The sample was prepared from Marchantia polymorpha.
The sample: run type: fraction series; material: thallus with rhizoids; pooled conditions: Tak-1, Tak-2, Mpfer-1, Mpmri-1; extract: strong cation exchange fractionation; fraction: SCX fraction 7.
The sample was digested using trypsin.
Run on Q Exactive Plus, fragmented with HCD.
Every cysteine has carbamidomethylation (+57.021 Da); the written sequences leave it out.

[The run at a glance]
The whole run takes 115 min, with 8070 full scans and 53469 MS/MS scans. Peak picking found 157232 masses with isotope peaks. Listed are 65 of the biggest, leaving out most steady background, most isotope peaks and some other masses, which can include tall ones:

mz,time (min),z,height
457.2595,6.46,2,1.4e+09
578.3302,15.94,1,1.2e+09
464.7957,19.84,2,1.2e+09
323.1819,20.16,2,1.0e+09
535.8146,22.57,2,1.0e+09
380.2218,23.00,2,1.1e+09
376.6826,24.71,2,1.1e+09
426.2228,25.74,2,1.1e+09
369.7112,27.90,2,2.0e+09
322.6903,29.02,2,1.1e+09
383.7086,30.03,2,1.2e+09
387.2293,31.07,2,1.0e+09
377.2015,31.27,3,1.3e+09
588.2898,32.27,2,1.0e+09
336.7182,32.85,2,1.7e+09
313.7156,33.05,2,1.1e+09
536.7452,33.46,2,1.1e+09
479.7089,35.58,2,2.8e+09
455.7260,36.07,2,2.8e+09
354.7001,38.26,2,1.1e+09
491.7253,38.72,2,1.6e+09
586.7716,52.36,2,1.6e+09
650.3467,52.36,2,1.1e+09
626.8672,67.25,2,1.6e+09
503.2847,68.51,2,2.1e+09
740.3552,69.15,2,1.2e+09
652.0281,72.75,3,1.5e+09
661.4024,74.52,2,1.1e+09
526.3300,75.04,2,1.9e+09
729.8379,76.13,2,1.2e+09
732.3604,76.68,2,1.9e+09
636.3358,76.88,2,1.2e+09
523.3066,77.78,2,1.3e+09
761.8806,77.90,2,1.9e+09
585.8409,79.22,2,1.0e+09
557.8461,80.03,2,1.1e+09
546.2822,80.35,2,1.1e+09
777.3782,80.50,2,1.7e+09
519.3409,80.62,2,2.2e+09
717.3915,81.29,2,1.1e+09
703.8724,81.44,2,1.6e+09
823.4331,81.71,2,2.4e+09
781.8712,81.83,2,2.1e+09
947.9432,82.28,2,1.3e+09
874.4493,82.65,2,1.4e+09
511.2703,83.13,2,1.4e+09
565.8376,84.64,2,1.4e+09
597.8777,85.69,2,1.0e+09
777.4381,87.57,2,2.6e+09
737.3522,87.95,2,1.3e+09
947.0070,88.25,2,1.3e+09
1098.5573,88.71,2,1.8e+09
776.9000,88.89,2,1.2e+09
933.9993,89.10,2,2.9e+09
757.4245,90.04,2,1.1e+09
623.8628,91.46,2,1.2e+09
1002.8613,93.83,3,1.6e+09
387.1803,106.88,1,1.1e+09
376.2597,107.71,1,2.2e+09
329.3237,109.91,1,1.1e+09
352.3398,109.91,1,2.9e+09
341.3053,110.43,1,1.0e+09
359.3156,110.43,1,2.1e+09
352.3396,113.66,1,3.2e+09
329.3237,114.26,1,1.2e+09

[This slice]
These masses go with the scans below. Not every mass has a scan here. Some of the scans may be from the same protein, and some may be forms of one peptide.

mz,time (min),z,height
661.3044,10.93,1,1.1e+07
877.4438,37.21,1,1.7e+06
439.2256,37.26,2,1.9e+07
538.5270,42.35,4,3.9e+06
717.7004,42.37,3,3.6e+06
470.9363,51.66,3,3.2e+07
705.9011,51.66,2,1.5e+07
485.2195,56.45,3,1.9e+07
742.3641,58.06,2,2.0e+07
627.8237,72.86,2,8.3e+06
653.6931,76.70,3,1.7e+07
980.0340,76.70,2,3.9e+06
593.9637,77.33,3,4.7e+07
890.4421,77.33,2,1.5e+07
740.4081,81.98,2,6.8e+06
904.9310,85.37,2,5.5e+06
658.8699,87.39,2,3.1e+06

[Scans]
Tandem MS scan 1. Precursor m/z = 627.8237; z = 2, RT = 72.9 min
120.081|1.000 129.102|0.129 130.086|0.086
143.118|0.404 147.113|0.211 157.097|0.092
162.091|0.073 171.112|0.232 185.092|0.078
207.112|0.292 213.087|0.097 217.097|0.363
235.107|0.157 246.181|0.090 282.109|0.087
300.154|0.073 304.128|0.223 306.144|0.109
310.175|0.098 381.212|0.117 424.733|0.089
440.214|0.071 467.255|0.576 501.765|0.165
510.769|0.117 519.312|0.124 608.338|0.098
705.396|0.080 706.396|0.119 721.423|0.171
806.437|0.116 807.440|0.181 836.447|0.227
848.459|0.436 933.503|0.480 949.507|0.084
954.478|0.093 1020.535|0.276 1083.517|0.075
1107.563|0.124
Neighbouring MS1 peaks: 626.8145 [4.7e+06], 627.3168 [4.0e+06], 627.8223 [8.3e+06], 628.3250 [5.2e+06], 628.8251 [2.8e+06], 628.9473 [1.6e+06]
Marked peaks: 147.113: y1, 310.175: y2, 381.212: y3, 608.338: y5, 721.423: y6, 836.447: y7, 933.503: y8, 467.255: y8²⁺, 1020.535: y9, 510.769: y9²⁺, 1107.563: y10, 235.107: b2, 129.102: y1-H2O, 130.086: y1-NH3, 501.765: y9-H2O²⁺, 217.097: b2-H2O, 304.128: b3-H2O, 207.112: a2, 157.097: SP-CO internal, 185.092: SP internal, 213.087: PD internal, 440.214: PDLN internal, 120.081: immonium F
Interpretation: FSSPDLNIAYK, 99%

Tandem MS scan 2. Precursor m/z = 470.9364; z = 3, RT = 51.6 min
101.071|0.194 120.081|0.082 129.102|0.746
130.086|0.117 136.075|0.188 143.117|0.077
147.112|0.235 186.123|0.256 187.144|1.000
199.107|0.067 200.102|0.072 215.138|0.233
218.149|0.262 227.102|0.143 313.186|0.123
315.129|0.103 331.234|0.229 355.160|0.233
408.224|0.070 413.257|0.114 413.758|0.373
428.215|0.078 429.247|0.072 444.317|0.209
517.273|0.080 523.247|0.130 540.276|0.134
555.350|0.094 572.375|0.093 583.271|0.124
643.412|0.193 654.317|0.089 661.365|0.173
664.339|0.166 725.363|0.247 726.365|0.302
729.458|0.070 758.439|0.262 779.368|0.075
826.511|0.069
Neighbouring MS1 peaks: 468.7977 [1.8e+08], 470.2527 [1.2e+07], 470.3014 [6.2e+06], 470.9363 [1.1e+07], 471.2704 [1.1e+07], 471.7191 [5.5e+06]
Marked peaks: 147.112: y1, 218.149: y2, 331.234: y3, 444.317: y4, 572.375: y5, 643.412: y6, 758.439: y7, 186.123: b2, 540.276: b5, 129.102: y1-H2O, 130.086: y1-NH3, 555.350: y5-NH3, 523.247: b5-NH3, 313.186: AQI internal, 315.129: DAQ internal, 355.160: PEQ internal, 428.215: QLDA internal, 583.271: PEQLD internal, 101.071: immonium Q
Interpretation: GKPEQLDAQILAK, 99%

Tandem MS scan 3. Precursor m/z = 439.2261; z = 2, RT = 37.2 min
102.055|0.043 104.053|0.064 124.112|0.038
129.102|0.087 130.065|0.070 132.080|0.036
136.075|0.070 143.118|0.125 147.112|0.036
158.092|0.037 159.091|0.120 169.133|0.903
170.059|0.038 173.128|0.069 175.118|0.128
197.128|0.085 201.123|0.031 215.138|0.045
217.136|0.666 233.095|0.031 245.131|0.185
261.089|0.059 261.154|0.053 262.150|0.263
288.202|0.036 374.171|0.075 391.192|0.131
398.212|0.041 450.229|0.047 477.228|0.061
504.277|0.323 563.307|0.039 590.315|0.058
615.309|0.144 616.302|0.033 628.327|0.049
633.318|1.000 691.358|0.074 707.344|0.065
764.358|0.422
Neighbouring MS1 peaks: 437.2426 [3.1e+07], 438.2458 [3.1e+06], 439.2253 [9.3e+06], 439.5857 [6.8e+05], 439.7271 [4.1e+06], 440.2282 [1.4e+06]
Marked peaks: 175.118: y1, 262.150: y2, 391.192: y3, 504.277: y4, 633.318: y5, 764.358: y6, 245.131: b2, 374.171: b3, 616.302: b5, 158.092: y1-NH3, 615.309: y5-H2O, 217.136: a2, 233.095: ME-CO internal, 261.089: ME internal, 102.055: immonium E, 104.053: immonium M
Interpretation: LMEIESR, 99%

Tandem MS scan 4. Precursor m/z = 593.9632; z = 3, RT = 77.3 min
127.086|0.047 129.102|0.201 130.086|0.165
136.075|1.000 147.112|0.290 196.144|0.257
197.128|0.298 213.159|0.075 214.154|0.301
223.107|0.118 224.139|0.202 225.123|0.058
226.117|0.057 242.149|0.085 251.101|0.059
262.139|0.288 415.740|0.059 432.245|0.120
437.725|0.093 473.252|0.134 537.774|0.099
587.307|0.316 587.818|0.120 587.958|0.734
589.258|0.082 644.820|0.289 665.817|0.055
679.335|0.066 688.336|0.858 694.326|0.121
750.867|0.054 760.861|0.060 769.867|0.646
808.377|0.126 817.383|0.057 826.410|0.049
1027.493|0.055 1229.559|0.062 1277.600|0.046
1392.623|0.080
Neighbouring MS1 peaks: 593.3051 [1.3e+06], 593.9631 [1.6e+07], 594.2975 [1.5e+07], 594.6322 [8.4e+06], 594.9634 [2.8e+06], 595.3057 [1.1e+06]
Marked peaks: 147.112: y1, 262.139: y2, 432.245: y4, 415.740: y7²⁺, 473.252: y8²⁺, 537.774: y9²⁺, 587.307: y10²⁺, 644.820: y11²⁺, 688.336: y12²⁺, 769.867: y13²⁺, 826.410: y14²⁺, 242.149: b2, 817.383: b14²⁺, 129.102: y1-H2O, 130.086: y1-NH3, 679.335: y12-H2O²⁺, 760.861: y13-H2O²⁺, 224.139: b2-H2O, 225.123: b2-NH3, 589.258: b5-H2O, 665.817: b11-H2O²⁺, 694.326: b12-H2O²⁺, 750.867: b13-H2O²⁺, 808.377: b14-H2O²⁺, 214.154: a2, 587.958: parent-H2O³⁺, 223.107: YS-CO internal, 251.101: YS internal, 136.075: immonium Y
Interpretation: QLYSDVEDRIEGIDK, 99%

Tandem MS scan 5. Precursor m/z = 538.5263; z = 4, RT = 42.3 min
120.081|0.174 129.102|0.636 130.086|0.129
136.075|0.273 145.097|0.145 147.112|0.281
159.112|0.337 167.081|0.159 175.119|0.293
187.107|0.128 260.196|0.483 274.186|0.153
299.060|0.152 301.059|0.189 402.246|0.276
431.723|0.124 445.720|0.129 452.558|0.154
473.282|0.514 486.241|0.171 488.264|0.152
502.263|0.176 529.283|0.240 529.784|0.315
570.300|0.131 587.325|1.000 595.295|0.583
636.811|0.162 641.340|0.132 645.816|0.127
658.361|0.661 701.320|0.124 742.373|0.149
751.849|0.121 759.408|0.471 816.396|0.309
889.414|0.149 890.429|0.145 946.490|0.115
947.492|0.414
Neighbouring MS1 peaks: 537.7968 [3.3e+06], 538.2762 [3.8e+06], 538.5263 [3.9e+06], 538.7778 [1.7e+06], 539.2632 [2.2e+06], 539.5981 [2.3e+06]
Marked peaks: 175.119: y1, 274.186: y2, 402.246: y3, 473.282: y4, 587.325: y5, 658.361: y6, 759.408: y7, 890.429: b8, 445.720: b8²⁺, 502.263: b9²⁺, 595.295: b11²⁺, 645.816: b12²⁺, 570.300: y5-NH3, 641.340: y6-NH3, 636.811: b12-H2O²⁺, 136.075: immonium Y
Interpretation: DGKKPNSYIADTTTANAQVR at M+1, 99%

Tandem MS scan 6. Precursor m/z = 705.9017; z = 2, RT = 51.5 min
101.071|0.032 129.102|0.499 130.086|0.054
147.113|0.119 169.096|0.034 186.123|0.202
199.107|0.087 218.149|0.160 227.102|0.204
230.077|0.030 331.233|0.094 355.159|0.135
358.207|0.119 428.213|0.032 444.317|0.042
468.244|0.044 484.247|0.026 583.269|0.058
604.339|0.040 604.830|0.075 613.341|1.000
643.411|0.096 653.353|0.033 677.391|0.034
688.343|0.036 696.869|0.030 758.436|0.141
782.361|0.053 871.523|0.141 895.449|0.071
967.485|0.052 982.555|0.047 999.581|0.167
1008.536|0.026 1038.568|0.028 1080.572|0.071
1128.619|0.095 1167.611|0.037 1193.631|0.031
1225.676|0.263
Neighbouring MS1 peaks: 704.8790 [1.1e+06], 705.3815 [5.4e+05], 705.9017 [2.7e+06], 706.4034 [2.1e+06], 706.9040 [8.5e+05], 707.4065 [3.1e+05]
The same neutral mass as scan 2, in a different charge state and at about the same time. Recurring here: that scan's b2, y1, y2, y3, y4, y6 and y7.
Marked peaks: 147.113: y1, 218.149: y2, 331.233: y3, 444.317: y4, 643.411: y6, 758.436: y7, 871.523: y8, 999.581: y9, 1128.619: y10, 1225.676: y11, 613.341: y11²⁺, 677.391: y12²⁺, 186.123: b2, 967.485: b9, 484.247: b9²⁺, 1080.572: b10, 129.102: y1-H2O, 130.086: y1-NH3, 982.555: y9-NH3, 604.339: y11-H2O²⁺, 604.830: y11-NH3²⁺, 169.096: b2-NH3, 199.107: PE-CO internal, 227.102: PE internal, 355.159: PEQ internal, 428.213: QLDA internal, 468.244: PEQL internal, 583.269: PEQLD internal, 101.071: immonium Q
Interpretation: GKPEQLDAQILAK, 99%

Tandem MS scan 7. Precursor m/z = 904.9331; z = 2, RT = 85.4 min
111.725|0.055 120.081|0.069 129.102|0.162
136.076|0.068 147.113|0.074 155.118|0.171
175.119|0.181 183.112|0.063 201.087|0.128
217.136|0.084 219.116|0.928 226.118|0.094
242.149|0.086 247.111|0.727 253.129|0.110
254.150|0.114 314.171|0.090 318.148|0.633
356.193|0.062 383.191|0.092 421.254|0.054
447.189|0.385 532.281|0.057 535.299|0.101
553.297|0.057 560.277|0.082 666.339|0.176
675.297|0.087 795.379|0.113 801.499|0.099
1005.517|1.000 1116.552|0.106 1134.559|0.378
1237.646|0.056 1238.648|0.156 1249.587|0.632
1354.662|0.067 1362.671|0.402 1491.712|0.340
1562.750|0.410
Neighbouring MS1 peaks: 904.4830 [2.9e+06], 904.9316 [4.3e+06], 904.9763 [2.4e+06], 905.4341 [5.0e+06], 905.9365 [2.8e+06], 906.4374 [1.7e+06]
Marked peaks: 175.119: y1, 421.254: y3, 535.299: y4, 666.339: y5, 795.379: y6, 1005.517: y8, 1134.559: y9, 1249.587: y10, 1362.671: y11, 1491.712: y12, 1562.750: y13, 247.111: b2, 318.148: b3, 447.189: b4, 560.277: b5, 675.297: b6, 1116.552: y9-H2O, 183.112: b2-CH4SO, 254.150: b3-CH4SO, 383.191: b4-CH4SO, 219.116: a2, 532.281: a5, 201.087: AE internal, 314.171: AEL internal, 120.081: immonium F
Interpretation: M[Oxidation]VAELDEPLEMNFVR, 99%

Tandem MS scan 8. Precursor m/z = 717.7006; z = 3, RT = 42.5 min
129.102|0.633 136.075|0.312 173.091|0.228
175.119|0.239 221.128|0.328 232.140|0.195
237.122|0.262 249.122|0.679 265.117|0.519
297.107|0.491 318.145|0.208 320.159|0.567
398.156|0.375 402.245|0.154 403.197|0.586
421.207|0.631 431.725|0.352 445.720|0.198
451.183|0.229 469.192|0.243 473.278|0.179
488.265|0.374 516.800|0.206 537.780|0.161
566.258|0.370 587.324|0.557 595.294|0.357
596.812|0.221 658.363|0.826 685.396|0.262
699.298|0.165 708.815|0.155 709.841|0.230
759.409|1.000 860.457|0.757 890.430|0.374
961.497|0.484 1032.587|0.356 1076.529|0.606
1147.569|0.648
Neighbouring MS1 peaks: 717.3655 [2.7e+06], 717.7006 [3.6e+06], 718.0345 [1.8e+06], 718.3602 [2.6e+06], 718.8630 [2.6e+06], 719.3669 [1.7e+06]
Marked peaks: 175.119: y1, 402.245: y3, 473.278: y4, 587.324: y5, 658.363: y6, 759.409: y7, 860.457: y8, 961.497: y9, 1076.529: y10, 1147.569: y11, 890.430: b8, 445.720: b8²⁺, 537.780: b10²⁺, 595.294: b11²⁺, 173.091: TA internal, 136.075: immonium Y
Interpretation: DGKKPNSYIADTTTANAQVR at M+1, 99%

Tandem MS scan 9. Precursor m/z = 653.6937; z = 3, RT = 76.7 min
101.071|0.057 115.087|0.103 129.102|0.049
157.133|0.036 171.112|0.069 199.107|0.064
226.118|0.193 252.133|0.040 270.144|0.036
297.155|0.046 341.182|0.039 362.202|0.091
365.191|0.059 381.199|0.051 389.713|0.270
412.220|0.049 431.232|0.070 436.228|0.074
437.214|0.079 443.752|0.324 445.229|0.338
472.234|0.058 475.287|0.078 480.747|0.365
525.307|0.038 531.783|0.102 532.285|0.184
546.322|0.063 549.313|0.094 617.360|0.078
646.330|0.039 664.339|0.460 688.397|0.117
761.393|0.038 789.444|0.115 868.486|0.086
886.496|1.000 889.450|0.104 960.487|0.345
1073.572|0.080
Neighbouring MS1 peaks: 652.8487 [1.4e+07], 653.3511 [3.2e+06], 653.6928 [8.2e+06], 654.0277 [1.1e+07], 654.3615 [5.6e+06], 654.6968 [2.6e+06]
Marked peaks: 362.202: y4, 475.287: y5, 546.322: y6, 617.360: y7, 688.397: y8, 789.444: y9, 886.496: y10, 443.752: y10²⁺, 365.191: b3, 436.228: b4, 549.313: b5, 664.339: b6, 761.393: b7, 381.199: b7²⁺, 889.450: b8, 445.229: b8²⁺, 960.487: b9, 480.747: b9²⁺, 1073.572: b10, 129.102: y1-H2O, 868.486: y10-H2O, 532.285: b5-NH3, 646.330: b6-H2O, 472.234: b9-NH3²⁺, 171.112: LG internal, 199.107: PT internal, 226.118: PQ internal, 252.133: PTA-H2O internal, 270.144: PTA internal, 297.155: PQA internal, 341.182: PTAA internal, 412.220: PTAAA internal, 437.214: HALD internal, 101.071: immonium Q
Interpretation: NIHALDPQAIPTAAALGSAK, 99%

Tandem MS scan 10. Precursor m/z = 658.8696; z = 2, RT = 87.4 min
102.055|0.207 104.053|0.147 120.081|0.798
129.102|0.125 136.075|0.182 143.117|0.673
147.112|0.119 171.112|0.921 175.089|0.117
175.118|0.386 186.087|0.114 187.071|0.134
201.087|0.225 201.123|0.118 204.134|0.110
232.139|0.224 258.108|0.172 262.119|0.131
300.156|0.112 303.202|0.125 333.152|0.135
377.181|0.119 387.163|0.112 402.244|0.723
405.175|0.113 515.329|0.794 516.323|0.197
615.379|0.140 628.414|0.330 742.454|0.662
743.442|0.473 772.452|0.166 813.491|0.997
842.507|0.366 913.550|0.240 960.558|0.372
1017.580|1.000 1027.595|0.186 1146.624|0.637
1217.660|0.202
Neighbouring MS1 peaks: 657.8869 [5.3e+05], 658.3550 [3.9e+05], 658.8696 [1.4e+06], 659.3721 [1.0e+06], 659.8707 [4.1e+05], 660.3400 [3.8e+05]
Marked peaks: 175.118: y1, 232.139: y2, 402.244: y4, 515.329: y5, 628.414: y6, 742.454: y7, 813.491: y8, 960.558: y9, 1017.580: y10, 1146.624: y11, 1217.660: y12, 171.112: b2, 300.156: b3, 143.117: a2, 186.087: AN internal, 187.071: EG internal, 201.087: AE internal, 258.108: AEG internal, 333.152: FAN internal, 405.175: AEGF internal, 102.055: immonium E, 120.081: immonium F
Interpretation: VAEGFANILGLGR, 99%

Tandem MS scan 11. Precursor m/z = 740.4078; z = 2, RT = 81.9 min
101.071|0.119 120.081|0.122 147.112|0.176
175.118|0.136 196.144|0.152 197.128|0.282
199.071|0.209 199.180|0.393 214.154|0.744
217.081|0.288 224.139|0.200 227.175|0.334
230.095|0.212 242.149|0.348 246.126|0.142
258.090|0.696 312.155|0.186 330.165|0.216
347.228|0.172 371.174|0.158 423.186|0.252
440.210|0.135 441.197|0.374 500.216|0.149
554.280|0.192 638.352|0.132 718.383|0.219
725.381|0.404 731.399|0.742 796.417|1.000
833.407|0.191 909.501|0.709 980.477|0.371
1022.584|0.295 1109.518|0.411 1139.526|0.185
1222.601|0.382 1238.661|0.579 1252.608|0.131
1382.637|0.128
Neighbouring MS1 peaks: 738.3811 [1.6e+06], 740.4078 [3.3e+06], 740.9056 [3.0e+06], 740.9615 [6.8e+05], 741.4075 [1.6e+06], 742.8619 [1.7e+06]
Marked peaks: 147.112: y1, 347.228: y3, 638.352: y5, 725.381: y6, 796.417: y7, 909.501: y8, 1022.584: y9, 1238.661: y11, 242.149: b2, 224.139: b2-H2O, 312.155: b3-NH3, 440.210: b4-H2O, 441.197: b4-NH3, 554.280: b5-NH3, 101.071: a1, 214.154: a2, 731.399: parent-H2O²⁺, 199.071: SE-H2O internal, 199.180: LI-CO internal, 217.081: SE internal, 227.175: LI internal, 330.165: LSE internal
Interpretation: QLSELIASYQSLK, 99%

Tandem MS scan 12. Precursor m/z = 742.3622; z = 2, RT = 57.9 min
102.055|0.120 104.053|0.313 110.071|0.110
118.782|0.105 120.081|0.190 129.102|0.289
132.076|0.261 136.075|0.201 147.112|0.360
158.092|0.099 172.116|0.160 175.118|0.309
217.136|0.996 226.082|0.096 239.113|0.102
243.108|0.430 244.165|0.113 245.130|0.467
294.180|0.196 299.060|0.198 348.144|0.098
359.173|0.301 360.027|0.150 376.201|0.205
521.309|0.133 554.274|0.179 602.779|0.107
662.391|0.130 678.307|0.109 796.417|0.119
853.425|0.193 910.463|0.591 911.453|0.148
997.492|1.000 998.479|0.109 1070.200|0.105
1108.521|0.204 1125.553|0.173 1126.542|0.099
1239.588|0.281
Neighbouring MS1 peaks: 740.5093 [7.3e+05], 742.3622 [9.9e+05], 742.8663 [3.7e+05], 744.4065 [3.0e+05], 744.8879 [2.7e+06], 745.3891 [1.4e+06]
Marked peaks: 147.112: y1, 294.180: y2, 521.309: y4, 796.417: y7, 910.463: y9, 997.492: y10, 1125.553: y11, 1239.588: y12, 245.130: b2, 359.173: b3, 129.102: y1-H2O, 1108.521: y11-NH3, 554.274: y11-H2O²⁺, 217.136: a2, 243.108: NQ internal, 104.053: immonium M, 120.081: immonium F
Interpretation: MLNQSGGSSTNLFK, 99%

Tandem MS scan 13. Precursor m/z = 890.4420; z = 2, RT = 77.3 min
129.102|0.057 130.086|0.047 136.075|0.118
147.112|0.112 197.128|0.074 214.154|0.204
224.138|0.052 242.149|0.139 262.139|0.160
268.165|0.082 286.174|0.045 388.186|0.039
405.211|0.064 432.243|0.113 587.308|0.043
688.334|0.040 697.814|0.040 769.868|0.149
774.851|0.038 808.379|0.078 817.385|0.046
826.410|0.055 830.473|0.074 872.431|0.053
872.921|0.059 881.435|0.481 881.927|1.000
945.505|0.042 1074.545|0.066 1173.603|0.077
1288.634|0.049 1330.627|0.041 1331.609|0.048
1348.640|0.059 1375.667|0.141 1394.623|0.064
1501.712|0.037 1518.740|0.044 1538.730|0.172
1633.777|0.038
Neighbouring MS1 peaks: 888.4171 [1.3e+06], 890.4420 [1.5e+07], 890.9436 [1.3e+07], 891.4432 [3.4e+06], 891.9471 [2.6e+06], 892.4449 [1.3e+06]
The same neutral mass as scan 4, at another charge and at about the same time. Recurring here: scan 4's b14²⁺, y1, y2, y4, y10²⁺, y12²⁺, y13²⁺ and y14²⁺.
Marked peaks: 147.112: y1, 262.139: y2, 432.243: y4, 830.473: y7, 945.505: y8, 1074.545: y9, 1173.603: y10, 587.308: y10²⁺, 1288.634: y11, 1375.667: y12, 688.334: y12²⁺, 1538.730: y13, 769.868: y13²⁺, 826.410: y14²⁺, 242.149: b2, 405.211: b3, 1348.640: b11, 1518.740: b13, 1633.777: b14, 817.385: b14²⁺, 129.102: y1-H2O, 130.086: y1-NH3, 224.138: b2-H2O, 388.186: b3-NH3, 1330.627: b11-H2O, 1331.609: b11-NH3, 1501.712: b13-NH3, 808.379: b14-H2O²⁺, 214.154: a2, 881.435: parent-H2O²⁺, 881.927: parent-NH3²⁺, 136.075: immonium Y
Interpretation: QLYSDVEDRIEGIDK, 99%

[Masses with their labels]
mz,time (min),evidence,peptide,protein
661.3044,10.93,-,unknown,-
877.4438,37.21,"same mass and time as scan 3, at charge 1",LMEIESR,magnesium chelatase (A0A176VWT1)
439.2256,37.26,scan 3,LMEIESR,magnesium chelatase (A0A176VWT1)
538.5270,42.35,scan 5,DGKKPNSYIADTTTANAQVR at M+1,magnesium chelatase (A0A176VWT1)
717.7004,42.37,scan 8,DGKKPNSYIADTTTANAQVR at M+1,magnesium chelatase (A0A176VWT1)
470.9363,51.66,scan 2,GKPEQLDAQILAK,Vesicle-fusing ATPase (A0AAF6BM07)
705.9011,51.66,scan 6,GKPEQLDAQILAK,Vesicle-fusing ATPase (A0AAF6BM07)
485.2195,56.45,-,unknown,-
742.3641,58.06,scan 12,MLNQSGGSSTNLFK,Vesicle-fusing ATPase (A0AAF6BM07)
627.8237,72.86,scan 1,FSSPDLNIAYK,magnesium chelatase (A0A176VWT1)
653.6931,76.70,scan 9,NIHALDPQAIPTAAALGSAK,magnesium chelatase (A0A176VWT1)
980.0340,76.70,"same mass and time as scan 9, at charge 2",NIHALDPQAIPTAAALGSAK,magnesium chelatase (A0A176VWT1)
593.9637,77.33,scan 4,QLYSDVEDRIEGIDK,magnesium chelatase (A0A176VWT1)
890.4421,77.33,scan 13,QLYSDVEDRIEGIDK,magnesium chelatase (A0A176VWT1)
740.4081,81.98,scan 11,QLSELIASYQSLK,magnesium chelatase (A0A176VWT1)
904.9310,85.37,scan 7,M[Oxidation]VAELDEPLEMNFVR,magnesium chelatase (A0A176VWT1)
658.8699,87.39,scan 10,VAEGFANILGLGR,magnesium chelatase (A0A176VWT1)

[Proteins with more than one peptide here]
- Scans 1, 3, 4, 5, 7, 8, 9, 10, 11 and 13: 8 peptides of magnesium chelatase (AXG93_2210s1010, A0A176VWT1). These scans cover residues 761-771, 936-948, 998-1004, 1100-1112, 1185-1204, 1305-1319, 1437-1456 and 1565-1579 of its 1579 residues.
- Scans 2, 6 and 12: 2 peptides of Vesicle-fusing ATPase (Mp_6g00330, A0AAF6BM07). These scans cover residues 144-156 and 223-236 of its 770 residues.